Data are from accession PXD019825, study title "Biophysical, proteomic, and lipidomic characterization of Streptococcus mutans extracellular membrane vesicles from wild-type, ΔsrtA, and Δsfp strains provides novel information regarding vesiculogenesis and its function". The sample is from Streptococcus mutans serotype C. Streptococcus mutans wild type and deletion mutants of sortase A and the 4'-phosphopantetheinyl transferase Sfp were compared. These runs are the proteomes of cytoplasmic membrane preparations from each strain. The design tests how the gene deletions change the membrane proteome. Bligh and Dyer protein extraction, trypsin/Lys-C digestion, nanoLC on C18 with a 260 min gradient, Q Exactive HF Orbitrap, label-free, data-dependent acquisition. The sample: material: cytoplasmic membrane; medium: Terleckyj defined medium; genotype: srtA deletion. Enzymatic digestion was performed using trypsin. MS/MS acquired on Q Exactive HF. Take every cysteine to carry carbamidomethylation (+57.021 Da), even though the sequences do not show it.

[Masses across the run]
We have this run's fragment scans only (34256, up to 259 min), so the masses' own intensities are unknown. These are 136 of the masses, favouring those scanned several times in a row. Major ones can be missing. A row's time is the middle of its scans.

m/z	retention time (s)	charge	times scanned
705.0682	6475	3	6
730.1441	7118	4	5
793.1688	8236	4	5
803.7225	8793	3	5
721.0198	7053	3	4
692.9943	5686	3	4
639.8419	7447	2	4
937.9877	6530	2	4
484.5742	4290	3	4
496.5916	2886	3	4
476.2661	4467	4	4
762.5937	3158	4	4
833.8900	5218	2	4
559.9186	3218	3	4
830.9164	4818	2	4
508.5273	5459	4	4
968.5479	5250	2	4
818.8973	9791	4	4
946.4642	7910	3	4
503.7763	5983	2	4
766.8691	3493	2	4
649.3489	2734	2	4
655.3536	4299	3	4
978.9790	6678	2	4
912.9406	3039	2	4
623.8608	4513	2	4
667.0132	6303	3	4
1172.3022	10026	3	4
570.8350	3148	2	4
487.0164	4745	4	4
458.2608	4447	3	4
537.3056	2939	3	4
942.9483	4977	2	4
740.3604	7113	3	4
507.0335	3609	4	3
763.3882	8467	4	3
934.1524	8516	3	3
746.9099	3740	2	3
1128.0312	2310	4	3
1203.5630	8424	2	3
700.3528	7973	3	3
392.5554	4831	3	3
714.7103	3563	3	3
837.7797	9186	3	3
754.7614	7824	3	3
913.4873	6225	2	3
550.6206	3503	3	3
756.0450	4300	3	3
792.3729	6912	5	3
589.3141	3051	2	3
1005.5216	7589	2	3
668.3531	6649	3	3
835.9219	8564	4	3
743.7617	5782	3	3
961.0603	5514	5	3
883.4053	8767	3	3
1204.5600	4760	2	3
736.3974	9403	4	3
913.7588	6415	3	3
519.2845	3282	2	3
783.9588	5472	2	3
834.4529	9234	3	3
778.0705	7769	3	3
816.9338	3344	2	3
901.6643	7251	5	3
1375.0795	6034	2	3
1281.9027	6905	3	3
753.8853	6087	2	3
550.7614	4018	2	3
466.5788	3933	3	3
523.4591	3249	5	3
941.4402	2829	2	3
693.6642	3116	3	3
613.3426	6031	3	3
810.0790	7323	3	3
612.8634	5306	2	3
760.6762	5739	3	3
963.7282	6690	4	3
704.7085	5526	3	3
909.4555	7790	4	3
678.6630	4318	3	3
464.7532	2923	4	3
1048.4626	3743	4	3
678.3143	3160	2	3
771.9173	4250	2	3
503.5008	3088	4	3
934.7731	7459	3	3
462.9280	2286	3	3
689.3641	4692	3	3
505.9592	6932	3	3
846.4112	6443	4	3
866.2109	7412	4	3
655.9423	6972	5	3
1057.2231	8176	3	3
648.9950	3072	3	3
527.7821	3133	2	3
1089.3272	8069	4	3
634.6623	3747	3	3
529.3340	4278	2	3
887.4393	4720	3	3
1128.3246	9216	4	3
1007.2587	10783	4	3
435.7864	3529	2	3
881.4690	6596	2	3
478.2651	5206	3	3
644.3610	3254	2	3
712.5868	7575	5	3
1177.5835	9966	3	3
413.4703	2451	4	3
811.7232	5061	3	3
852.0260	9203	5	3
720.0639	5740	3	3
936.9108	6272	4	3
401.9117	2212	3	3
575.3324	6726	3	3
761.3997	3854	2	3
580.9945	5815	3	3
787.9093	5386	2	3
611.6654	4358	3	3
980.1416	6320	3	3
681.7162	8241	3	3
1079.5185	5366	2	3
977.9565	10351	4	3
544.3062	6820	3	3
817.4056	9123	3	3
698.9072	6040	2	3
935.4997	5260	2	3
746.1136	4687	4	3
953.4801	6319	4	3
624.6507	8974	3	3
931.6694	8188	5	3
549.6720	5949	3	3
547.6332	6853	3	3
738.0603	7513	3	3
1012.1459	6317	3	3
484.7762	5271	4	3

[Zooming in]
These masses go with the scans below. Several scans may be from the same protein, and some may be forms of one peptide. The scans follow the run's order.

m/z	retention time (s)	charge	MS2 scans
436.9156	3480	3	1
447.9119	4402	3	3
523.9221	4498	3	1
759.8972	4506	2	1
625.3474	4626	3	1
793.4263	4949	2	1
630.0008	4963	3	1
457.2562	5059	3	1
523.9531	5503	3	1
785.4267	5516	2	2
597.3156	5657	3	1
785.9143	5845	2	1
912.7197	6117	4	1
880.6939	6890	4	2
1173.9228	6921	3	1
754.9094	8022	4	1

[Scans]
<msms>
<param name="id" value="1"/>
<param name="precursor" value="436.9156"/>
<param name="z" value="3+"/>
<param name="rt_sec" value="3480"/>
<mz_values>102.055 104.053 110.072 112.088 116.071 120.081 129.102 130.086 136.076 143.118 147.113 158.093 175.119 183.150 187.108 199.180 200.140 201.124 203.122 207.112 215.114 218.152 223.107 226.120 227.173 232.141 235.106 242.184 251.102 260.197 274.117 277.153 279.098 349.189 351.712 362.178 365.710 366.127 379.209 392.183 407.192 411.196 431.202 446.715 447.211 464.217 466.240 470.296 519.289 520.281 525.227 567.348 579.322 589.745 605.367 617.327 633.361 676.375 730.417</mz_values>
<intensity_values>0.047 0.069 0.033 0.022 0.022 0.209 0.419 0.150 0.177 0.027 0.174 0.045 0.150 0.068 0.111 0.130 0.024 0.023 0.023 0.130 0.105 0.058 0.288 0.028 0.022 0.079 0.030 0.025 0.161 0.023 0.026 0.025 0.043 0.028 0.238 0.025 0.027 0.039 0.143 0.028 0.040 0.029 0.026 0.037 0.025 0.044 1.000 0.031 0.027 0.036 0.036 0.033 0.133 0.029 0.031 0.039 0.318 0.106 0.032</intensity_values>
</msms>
Best candidate: LLKDYPISFGR [99%]
Protein: Cytidylate kinase (cmk, Q8DV23)
What each peak is: y1 = 175.119, y2 = 232.141, y3 = 379.209, y4 = 466.240, y5 = 579.322, y6 = 676.375, b2 = 227.173, b4 = 470.296, b5 = 633.361, b6 = 730.417, b6(2+) = 365.710, y1-NH3 = 158.093, y2-NH3 = 215.114, y3-NH3 = 362.178, a2 = 199.180, a5 = 605.367, internal-IS = 201.124, internal-SF-CO = 207.112, internal-SF = 235.106, internal-LK = 242.184, internal-DY-CO = 251.102, internal-DY = 279.098, internal-KDY = 407.192, immonium R-NH3 = 112.088, immonium F = 120.081, immonium Y = 136.076

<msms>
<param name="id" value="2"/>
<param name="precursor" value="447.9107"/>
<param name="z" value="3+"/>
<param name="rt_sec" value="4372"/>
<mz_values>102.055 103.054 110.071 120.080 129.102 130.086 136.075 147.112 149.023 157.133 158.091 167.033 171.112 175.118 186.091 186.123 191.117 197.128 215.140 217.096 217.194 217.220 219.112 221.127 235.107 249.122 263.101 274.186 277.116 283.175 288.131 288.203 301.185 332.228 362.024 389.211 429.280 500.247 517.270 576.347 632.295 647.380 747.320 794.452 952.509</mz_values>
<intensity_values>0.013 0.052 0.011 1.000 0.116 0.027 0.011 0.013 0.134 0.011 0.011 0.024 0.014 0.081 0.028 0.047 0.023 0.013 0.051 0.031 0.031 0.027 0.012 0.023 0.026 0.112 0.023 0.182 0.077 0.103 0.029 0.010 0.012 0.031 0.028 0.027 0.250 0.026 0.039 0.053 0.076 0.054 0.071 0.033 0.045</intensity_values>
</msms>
Best candidate: FEIGTFAFPGKK [99%]
Protein: Multiple sugar-binding protein (msmE, Q00749)
What each peak is: y1 = 147.112, y3 = 332.228, y4 = 429.280, y4(2+) = 215.140, y5 = 576.347, y6 = 647.380, y7 = 794.452, b2 = 277.116, y1-H2O = 129.102, y1-NH3 = 130.086, a2 = 249.122, internal-IG = 171.112, internal-GK = 186.123, internal-FA-CO = 191.117, internal-FA = 219.112, internal-PGK = 283.175, immonium E = 102.055, immonium F = 120.080

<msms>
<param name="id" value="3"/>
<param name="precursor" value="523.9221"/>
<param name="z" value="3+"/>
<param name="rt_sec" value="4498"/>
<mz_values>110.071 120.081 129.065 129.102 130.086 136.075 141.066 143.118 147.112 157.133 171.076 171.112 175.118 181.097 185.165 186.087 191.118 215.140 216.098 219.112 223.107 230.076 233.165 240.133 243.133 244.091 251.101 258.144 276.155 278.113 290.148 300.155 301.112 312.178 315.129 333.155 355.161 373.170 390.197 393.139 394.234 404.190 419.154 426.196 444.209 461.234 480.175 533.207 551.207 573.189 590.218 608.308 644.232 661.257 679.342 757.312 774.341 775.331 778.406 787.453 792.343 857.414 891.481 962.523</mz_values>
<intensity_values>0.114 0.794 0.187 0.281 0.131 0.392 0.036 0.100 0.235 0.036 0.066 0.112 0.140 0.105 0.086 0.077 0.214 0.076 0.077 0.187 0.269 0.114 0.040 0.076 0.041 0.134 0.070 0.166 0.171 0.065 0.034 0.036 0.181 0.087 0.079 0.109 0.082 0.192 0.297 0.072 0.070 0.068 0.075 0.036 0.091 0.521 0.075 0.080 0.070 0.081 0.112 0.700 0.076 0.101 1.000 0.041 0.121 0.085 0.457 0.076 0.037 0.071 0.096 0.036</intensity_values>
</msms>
Best candidate: GASYNDALVAFANEK [99%]
Protein: Multiple sugar-binding protein (msmE, Q00749)
What each peak is: y1 = 147.112, y2 = 276.155, y3 = 390.197, y4 = 461.234, y5 = 608.308, y6 = 679.342, y7 = 778.406, y9 = 962.523, b2 = 129.065, b3 = 216.098, b8 = 792.343, y1-H2O = 129.102, y1-NH3 = 130.086, y2-H2O = 258.144, y3-NH3 = 373.170, y4-NH3 = 444.209, b6-H2O = 590.218, b7-H2O = 661.257, b8-H2O = 774.341, b8-NH3 = 775.331, internal-VA-CO = 143.118, internal-VA = 171.112, internal-AN = 186.087, internal-AF-CO = 191.118, internal-AF = 219.112, internal-SY-CO = 223.107, internal-ND = 230.076, internal-NE = 244.091, internal-SY = 251.101, internal-YN = 278.113, internal-AFA = 290.148, internal-DAL = 300.155, internal-NDA = 301.112, internal-ANE = 315.129, internal-FAN = 333.155, internal-YND = 393.139, internal-AFAN = 404.190, immonium F = 120.081, immonium Y = 136.075

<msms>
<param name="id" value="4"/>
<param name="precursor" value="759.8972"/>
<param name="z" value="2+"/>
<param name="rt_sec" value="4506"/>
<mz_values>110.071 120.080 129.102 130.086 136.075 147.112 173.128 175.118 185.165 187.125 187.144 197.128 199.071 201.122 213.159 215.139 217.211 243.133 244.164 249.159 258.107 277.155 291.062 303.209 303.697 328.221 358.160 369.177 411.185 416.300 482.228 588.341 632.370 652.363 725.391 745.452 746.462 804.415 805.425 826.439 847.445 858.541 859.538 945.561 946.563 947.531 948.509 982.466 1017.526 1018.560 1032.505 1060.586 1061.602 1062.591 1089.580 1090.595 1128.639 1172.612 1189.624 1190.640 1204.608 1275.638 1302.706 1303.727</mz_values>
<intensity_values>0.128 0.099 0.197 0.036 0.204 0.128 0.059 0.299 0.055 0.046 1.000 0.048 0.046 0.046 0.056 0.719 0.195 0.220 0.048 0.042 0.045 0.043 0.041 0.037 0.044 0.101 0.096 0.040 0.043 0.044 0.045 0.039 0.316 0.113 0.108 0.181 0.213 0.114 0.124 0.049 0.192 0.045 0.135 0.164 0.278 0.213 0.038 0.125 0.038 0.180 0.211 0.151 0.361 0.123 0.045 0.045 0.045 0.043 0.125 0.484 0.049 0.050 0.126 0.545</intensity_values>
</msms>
Best candidate: no reliable match

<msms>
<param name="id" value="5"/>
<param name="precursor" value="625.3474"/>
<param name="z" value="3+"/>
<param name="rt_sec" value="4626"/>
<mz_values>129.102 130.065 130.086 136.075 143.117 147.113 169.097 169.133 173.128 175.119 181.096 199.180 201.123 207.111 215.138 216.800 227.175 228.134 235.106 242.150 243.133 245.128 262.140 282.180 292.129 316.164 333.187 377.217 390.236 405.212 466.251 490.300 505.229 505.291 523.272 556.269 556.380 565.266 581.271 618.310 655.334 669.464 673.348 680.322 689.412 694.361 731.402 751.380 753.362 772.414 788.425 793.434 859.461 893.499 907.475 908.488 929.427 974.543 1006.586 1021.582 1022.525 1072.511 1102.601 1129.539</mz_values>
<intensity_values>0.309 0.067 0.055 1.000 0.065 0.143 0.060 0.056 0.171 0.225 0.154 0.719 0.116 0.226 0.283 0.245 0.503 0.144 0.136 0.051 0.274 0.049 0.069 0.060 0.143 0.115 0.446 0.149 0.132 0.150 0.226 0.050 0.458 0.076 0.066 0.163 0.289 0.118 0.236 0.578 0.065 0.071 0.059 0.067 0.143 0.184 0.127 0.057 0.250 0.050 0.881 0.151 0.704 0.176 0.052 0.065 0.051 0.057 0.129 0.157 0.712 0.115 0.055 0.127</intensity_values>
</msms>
Best candidate: KTGN(+0.98)GITVGAGDLALSISAK [75%]; or other [25%]
Protein: Multiple sugar-binding protein (msmE, Q00749), if the peptide is right
What each peak is: y1 = 147.113, y5 = 505.291, y7 = 689.412, y10 = 974.543, y12 = 1102.601, b7 = 673.348, b8 = 772.414, b12 = 1072.511, y1-H2O = 129.102, y1-NH3 = 130.086, y2-NH3 = 201.123, b7-H2O = 655.334

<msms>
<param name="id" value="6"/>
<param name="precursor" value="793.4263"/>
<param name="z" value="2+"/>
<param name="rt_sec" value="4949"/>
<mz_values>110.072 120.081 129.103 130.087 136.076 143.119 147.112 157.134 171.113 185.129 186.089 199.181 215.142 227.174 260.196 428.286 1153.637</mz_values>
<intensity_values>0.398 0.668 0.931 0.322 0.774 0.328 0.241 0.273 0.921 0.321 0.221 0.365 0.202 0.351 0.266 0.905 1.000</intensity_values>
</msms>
Best candidate: ALM(+15.99)TPNGSWALPAIK [90%]
Protein: Multiple sugar-binding protein (msmE, Q00749)
What each peak is: y1 = 147.112, y2 = 260.196, y4 = 428.286, y11 = 1153.637, b2 = 185.129, y1-H2O = 129.103, y1-NH3 = 130.087, a2 = 157.134

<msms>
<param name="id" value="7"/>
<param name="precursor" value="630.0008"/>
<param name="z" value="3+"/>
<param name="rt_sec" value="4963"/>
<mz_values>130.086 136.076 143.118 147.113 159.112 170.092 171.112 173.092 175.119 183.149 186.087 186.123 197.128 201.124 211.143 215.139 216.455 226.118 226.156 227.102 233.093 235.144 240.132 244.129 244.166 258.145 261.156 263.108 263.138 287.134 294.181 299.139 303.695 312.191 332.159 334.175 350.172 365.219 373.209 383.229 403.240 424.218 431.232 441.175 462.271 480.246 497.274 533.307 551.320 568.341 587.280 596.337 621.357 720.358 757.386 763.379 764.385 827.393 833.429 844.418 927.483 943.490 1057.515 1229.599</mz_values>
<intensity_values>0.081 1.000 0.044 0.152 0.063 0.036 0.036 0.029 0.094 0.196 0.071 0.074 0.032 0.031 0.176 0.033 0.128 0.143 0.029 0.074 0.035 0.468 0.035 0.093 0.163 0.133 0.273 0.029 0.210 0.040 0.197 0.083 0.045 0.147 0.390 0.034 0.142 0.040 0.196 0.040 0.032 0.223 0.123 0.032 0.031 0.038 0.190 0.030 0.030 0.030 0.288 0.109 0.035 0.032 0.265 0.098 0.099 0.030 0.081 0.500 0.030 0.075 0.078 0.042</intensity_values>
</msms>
Best candidate: VYSVPLTANVSGIYYNK [99%]
Protein: Multiple sugar-binding protein (msmE, Q00749)
What each peak is: y1 = 147.113, y2 = 261.156, y3 = 424.218, y4 = 587.280, y6 = 757.386, y7 = 844.418, y8 = 943.490, y9 = 1057.515, y11 = 1229.599, b2 = 263.138, b3 = 350.172, y1-NH3 = 130.086, y2-NH3 = 244.129, y7-NH3 = 827.393, b3-H2O = 332.159, b4-H2O = 431.232, b9-H2O = 927.483, a2 = 235.144, internal-GI-CO = 143.118, internal-GI = 171.112, internal-TA = 173.092, internal-PL-CO = 183.149, internal-AN = 186.087, internal-VP = 197.128, internal-PL = 211.143, internal-LT = 215.139, internal-SGI-H2O = 240.132, internal-SGI = 258.145, internal-TAN = 287.134, internal-PLT-H2O = 294.181, internal-PLT = 312.191, internal-GIY = 334.175, internal-PLTA = 383.229, internal-YYN = 441.175, internal-PLTAN = 497.274, internal-PLTANV = 596.337, immonium Y = 136.076

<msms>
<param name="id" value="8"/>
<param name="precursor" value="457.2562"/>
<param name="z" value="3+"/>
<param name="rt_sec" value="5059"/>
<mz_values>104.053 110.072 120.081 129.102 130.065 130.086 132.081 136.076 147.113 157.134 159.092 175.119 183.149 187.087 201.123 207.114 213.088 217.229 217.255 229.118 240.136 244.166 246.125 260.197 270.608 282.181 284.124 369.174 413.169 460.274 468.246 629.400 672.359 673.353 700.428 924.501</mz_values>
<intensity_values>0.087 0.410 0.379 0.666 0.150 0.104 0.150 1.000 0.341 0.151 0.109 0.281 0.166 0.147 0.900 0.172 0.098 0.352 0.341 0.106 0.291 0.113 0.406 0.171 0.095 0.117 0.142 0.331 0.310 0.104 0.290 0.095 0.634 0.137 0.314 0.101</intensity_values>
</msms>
Best candidate: DIGTVVLPDAELK [90%]
Protein: Cytidylate kinase (cmk, Q8DV23)
What each peak is: y1 = 147.113, y2 = 260.197, y4 = 460.274, y6 = 672.359, b2 = 229.118, y1-H2O = 129.102, y1-NH3 = 130.086, b4-H2O = 369.174, b5-H2O = 468.246, a2 = 201.123, internal-PDA = 284.124, internal-PDAE = 413.169

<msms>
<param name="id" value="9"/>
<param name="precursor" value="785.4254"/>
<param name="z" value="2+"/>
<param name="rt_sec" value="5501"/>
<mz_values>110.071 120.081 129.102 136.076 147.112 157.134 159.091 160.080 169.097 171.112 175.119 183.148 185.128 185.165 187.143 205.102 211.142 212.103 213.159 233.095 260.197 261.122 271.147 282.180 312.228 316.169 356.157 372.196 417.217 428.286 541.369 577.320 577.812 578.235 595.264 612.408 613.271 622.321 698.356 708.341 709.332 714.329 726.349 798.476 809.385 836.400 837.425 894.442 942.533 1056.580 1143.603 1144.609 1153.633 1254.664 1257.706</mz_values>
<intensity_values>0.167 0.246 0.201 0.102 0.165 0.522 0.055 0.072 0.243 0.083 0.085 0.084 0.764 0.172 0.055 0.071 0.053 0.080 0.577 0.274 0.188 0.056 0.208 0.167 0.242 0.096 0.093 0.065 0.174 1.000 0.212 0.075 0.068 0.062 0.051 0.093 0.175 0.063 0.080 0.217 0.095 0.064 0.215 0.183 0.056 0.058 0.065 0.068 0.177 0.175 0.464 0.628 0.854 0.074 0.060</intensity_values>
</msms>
Against scan 6, the neutral mass is about 16.00 Da lighter. Shared peaks include scan 6's b2, y1, y2, y4 and y11.
Best candidate: ALMTPNGSWALPAIK [99%]
Protein: Multiple sugar-binding protein (msmE, Q00749)
What each peak is: y1 = 147.112, y2 = 260.197, y4 = 428.286, y5 = 541.369, y6 = 612.408, y7 = 798.476, y9 = 942.533, y10 = 1056.580, y11 = 1153.633, y11(2+) = 577.320, y12 = 1254.664, b2 = 185.128, b3 = 316.169, b4 = 417.217, y1-H2O = 129.102, a2 = 157.134, internal-PA = 169.097, internal-LP-CO = 183.148, internal-MT-CO = 205.102, internal-LP = 211.142, internal-PN = 212.103, internal-MT = 233.095, internal-ALP = 282.180, internal-PNGS = 356.157, internal-PNGSWA = 613.271, immonium W = 159.091

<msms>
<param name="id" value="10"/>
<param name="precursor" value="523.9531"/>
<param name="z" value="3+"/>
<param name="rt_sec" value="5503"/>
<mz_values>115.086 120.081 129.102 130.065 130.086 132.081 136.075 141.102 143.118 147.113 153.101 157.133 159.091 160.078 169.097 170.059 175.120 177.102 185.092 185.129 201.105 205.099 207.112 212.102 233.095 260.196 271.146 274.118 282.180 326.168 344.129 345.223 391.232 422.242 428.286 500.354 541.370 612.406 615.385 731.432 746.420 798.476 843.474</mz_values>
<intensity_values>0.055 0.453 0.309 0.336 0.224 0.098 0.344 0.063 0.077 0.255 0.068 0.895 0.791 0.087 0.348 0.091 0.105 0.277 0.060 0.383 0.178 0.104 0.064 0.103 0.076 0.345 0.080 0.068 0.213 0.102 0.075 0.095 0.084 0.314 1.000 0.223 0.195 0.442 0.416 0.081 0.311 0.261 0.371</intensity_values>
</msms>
Same neutral mass as scan 9, at another charge and at about the same time. Shared peaks include that scan's b2, y1, y2, y4, y5 and y6.
Best candidate: ALMTPNGSWALPAIK [99%]
Protein: Multiple sugar-binding protein (msmE, Q00749)
What each peak is: y1 = 147.113, y2 = 260.196, y4 = 428.286, y5 = 541.370, y6 = 612.406, b2 = 185.129, y1-H2O = 129.102, y1-NH3 = 130.086, y7-NH3(2+) = 391.232, a2 = 157.133, internal-PA-CO = 141.102, internal-PA = 169.097, internal-MT-CO = 205.099, internal-PN = 212.102, internal-MT = 233.095, internal-SW = 274.118, internal-ALP = 282.180, immonium W = 159.091

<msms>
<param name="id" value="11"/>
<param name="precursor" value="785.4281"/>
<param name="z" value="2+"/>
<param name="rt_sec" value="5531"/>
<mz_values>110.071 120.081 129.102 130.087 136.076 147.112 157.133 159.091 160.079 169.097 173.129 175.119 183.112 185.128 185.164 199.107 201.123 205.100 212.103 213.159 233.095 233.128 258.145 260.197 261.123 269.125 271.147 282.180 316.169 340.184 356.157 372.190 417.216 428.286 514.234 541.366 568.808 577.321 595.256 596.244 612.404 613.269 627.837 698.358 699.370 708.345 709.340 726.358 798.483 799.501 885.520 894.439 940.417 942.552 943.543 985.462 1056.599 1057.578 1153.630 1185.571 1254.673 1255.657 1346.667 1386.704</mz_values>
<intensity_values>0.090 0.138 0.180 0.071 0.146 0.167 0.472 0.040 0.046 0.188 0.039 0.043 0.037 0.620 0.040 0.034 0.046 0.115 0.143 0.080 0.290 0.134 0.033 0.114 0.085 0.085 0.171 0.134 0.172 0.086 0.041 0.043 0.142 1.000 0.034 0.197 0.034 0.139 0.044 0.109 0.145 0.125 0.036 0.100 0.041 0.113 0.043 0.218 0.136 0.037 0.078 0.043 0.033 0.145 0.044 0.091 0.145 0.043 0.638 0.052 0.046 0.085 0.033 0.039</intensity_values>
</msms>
The same neutral mass as scan 10, at another charge and at about the same time. The peaks in common include that scan's b2, y1, y2, y4, y5 and y6.
Best candidate: ALMTPNGSWALPAIK [99%]
Protein: Multiple sugar-binding protein (msmE, Q00749)
What each peak is: y1 = 147.112, y2 = 260.197, y4 = 428.286, y5 = 541.366, y6 = 612.404, y7 = 798.483, y8 = 885.520, y9 = 942.552, y10 = 1056.599, y11 = 1153.630, y11(2+) = 577.321, y12 = 1254.673, y12(2+) = 627.837, b2 = 185.128, b3 = 316.169, b4 = 417.216, y1-H2O = 129.102, y1-NH3 = 130.087, y11-NH3(2+) = 568.808, b9-H2O = 940.417, a2 = 157.133, internal-PA = 169.097, internal-TP = 199.107, internal-MT-CO = 205.100, internal-PN = 212.103, internal-MT = 233.095, internal-PNG = 269.125, internal-ALP = 282.180, internal-PNGS = 356.157, internal-PNGSWA = 613.269, immonium W = 159.091

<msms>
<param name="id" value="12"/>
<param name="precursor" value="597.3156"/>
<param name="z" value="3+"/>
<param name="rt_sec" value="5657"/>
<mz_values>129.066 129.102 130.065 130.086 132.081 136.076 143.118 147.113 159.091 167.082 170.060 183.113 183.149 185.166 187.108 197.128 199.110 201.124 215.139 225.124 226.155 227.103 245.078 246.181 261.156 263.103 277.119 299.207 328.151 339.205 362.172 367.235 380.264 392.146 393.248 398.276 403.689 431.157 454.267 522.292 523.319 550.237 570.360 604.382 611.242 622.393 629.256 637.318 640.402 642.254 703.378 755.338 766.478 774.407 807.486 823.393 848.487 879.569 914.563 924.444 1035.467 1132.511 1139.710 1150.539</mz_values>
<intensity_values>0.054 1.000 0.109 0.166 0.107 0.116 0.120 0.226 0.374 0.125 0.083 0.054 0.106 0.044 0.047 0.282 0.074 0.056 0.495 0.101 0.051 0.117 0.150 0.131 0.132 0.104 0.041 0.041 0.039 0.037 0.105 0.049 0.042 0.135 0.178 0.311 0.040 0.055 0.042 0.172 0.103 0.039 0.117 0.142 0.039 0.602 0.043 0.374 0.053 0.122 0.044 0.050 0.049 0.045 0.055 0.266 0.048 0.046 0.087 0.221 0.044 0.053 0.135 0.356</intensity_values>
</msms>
Best candidate: ELGLKVPETWDEFVK [99%]
Protein: Multiple sugar-binding protein (msmE, Q00749)
What each peak is: y1 = 147.113, y2 = 246.181, y3 = 393.248, y3(2+) = 197.128, y4 = 522.292, y5 = 637.318, y6 = 823.393, y7 = 924.444, y9 = 1150.539, y13(2+) = 774.407, b6 = 640.402, y1-H2O = 129.102, y1-NH3 = 130.086, y6-NH3(2+) = 403.689, y8-H2O = 1035.467, b2-H2O = 225.124, b5-H2O = 523.319, b6-H2O = 622.393, b8-H2O = 848.487, a2 = 215.139, internal-PE = 227.103, internal-DE = 245.078, internal-EF = 277.119, internal-GLK = 299.207, internal-PET = 328.151, internal-DEF = 392.146, internal-GLKV = 398.276, internal-WDE = 431.157, internal-KVPE = 454.267, internal-PETWD = 629.256, immonium W = 159.091

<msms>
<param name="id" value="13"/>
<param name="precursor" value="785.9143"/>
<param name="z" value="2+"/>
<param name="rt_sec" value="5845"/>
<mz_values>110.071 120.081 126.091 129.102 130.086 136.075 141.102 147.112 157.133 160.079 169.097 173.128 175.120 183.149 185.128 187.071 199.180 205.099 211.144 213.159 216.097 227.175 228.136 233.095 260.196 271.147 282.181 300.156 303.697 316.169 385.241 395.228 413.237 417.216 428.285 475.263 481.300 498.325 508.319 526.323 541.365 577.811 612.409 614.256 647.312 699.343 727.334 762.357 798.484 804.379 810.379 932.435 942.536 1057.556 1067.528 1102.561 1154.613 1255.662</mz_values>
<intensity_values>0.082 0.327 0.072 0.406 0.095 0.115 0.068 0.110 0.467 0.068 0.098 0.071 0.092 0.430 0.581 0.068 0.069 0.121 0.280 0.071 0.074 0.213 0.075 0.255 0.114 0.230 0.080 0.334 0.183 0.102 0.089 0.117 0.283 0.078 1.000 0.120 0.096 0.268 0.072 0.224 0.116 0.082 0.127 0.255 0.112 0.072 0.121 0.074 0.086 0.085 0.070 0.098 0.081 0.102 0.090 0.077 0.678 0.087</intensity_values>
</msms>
Relative to scan 11, the neutral mass is about 0.97 Da heavier. Recurring here: scan 11's b4, y1, y2, y4, y5, y6, y7 and y9. Shifted by that mass, divided by the ion's charge: scan 11's y10 to 1057.556, y11 to 1154.613, y11(2+) to 577.811, y12 to 1255.662.
Best candidate: ALMTPN(+0.98)GSWALPAIK [99%]
Protein: Multiple sugar-binding protein (msmE, Q00749)
What each peak is: y1 = 147.112, y2 = 260.196, y4 = 428.285, y5 = 541.365, y6 = 612.409, y7 = 798.484, y9 = 942.536, y10 = 1057.556, y11 = 1154.613, y11(2+) = 577.811, y12 = 1255.662, b2 = 185.128, b3 = 316.169, b4 = 417.216, y1-H2O = 129.102, y1-NH3 = 130.086, a2 = 157.133, internal-ALP = 282.181, internal-PN(+0.98)GSWA = 614.256

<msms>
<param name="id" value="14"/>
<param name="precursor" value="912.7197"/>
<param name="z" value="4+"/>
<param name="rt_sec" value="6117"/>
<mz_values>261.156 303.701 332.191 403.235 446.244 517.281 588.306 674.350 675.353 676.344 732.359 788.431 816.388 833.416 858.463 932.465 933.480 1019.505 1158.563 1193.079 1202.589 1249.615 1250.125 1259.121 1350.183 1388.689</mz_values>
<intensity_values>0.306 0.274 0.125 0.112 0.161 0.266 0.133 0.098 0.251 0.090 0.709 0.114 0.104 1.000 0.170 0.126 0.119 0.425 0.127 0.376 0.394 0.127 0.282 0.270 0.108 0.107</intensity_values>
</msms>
Best candidate: KETPFALAGTEGWTLN(+0.98)GYHQLSLISVTGSANAANK [55%]; or KETPFALAGTEGWTLNGYHQLSLISVTGSANAANK with an M+1 precursor [30%]; or other [15%]
A deamidated peptide is hard to tell from a heavier isotope of the unmodified one.
Protein: Multiple sugar-binding protein (msmE, Q00749)
What each peak is under the best match: y2 = 261.156, y3 = 332.191, y4 = 403.235, y5 = 517.281, y6 = 588.306, y7 = 675.353, y8 = 732.359, y9 = 833.416, y10 = 932.465, y11 = 1019.505, b6 = 674.350, b8 = 858.463, b12 = 1202.589, b13 = 1388.689, b21(2+) = 1158.563, y9-NH3 = 816.388, b22-H2O(2+) = 1193.079, b23-H2O(2+) = 1249.615, b23-NH3(2+) = 1250.125, b25-NH3(2+) = 1350.183

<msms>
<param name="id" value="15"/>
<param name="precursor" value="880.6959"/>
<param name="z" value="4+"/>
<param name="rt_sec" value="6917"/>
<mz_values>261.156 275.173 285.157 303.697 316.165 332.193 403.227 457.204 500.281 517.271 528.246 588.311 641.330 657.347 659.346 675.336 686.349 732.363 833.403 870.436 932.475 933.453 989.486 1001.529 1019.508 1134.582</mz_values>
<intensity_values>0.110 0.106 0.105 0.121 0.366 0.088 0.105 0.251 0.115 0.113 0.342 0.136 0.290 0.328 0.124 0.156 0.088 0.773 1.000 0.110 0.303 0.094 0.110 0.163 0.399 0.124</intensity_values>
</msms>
Best candidate: ETPFALAGTEGWTLNGYHQLSLISVTGSANAANK with an M+1 precursor [75%]; or ETPFALAGTEGWTLN(+0.98)GYHQLSLISVTGSANAANK [15%]
A deamidated peptide is hard to tell from a heavier isotope of the unmodified one.
Protein: Multiple sugar-binding protein (msmE, Q00749)
What each peak is under the best match: y2 = 261.156, y3 = 332.193, y4 = 403.227, y5 = 517.271, y6 = 588.311, y7 = 675.336, y8 = 732.363, y9 = 833.403, y10 = 932.475, y11 = 1019.508, b6 = 659.346, b4-H2O = 457.204, b5-H2O = 528.246, b6-H2O = 641.330, b9-H2O = 870.436, internal-LNG = 285.157, internal-PFA = 316.165, internal-PFALA = 500.281

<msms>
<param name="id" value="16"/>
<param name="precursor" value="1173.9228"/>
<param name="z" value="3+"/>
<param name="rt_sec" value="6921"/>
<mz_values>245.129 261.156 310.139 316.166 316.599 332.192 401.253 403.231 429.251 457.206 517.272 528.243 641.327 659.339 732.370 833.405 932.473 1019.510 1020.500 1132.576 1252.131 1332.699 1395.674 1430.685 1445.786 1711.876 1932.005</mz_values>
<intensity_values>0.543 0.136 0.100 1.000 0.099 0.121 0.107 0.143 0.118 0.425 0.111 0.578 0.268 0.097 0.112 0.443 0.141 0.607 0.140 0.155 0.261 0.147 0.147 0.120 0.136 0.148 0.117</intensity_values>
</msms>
Best candidate: ETPFALAGTEGWTLN(+0.98)GYHQLSLISVTGSANAANK [70%]; or ETPFALAGTEGWTLNGYHQ(+0.98)LSLISVTGSANAANK [15%]; or other [15%]
These differ only in where the modification sits.
Protein: Multiple sugar-binding protein (msmE, Q00749)
What each peak is under the best match: y2 = 261.156, y3 = 332.192, y4 = 403.231, y5 = 517.272, y8 = 732.370, y9 = 833.405, y10 = 932.473, y11 = 1019.510, y12 = 1132.576, y14 = 1332.699, y15 = 1445.786, y24(2+) = 1252.131, y27(2+) = 1395.674, b6 = 659.339, b3-H2O = 310.139, b4-H2O = 457.206, b5-H2O = 528.243, b6-H2O = 641.327, internal-PF = 245.129, internal-PFA = 316.166, internal-PFAL = 429.251

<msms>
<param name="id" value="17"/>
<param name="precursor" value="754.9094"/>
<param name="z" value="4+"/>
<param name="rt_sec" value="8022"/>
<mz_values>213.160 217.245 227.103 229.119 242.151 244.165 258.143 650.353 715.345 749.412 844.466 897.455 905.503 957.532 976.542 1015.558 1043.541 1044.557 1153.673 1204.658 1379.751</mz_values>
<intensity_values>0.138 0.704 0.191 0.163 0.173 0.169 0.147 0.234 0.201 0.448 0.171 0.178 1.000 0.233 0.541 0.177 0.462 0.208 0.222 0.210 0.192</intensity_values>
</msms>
Best candidate: ISPLKPAADAITFDTTGIDIAGVVNFIEK [60%]; or other [40%]
Protein: Cytidylate kinase (cmk, Q8DV23), if the peptide is right
What each peak is: y5 = 650.353, y6 = 749.412, y8 = 905.503, y9 = 976.542, y11 = 1204.658, y2-H2O = 258.143, internal-ID = 229.119, internal-IAG = 242.151

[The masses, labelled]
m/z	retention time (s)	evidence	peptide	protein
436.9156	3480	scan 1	LLKDYPISFGR	cmk
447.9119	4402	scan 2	FEIGTFAFPGKK	msmE
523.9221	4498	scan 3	GASYNDALVAFANEK	msmE
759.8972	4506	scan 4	not assigned	-
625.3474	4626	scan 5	KTGN(+0.98)GITVGAGDLALSISAK (uncertain)	msmE, if the peptide is right
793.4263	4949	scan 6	ALM(+15.99)TPNGSWALPAIK	msmE
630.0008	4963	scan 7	VYSVPLTANVSGIYYNK	msmE
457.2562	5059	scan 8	DIGTVVLPDAELK	cmk
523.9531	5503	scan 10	ALMTPNGSWALPAIK	msmE
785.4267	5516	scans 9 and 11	ALMTPNGSWALPAIK	msmE
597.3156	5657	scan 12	ELGLKVPETWDEFVK	msmE
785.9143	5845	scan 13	ALMTPN(+0.98)GSWALPAIK	msmE
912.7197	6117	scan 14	KETPFALAGTEGWTLN(+0.98)GYHQLSLISVTGSANAANK (uncertain)	msmE
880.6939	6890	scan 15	ETPFALAGTEGWTLNGYHQLSLISVTGSANAANK with an M+1 precursor (uncertain)	msmE
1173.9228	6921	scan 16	ETPFALAGTEGWTLN(+0.98)GYHQLSLISVTGSANAANK (site uncertain)	msmE
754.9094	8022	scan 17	ISPLKPAADAITFDTTGIDIAGVVNFIEK (uncertain)	cmk, if the peptide is right

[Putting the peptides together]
- Scans 1 and 8: 2 peptides of Cytidylate kinase (cmk, Q8DV23). These scans cover residues 61-71 and 132-144 of its 227 residues. Scan 17 may belong here too.
- Scans 2, 3, 6, 7, 9, 10, 11, 12, 13, 14, 15 and 16: 7 peptides of Multiple sugar-binding protein (msmE, Q00749). These scans cover residues 136-152, 157-171, 180-214, 253-282 and 288-299 of its 420 residues. Scan 5 may belong here too.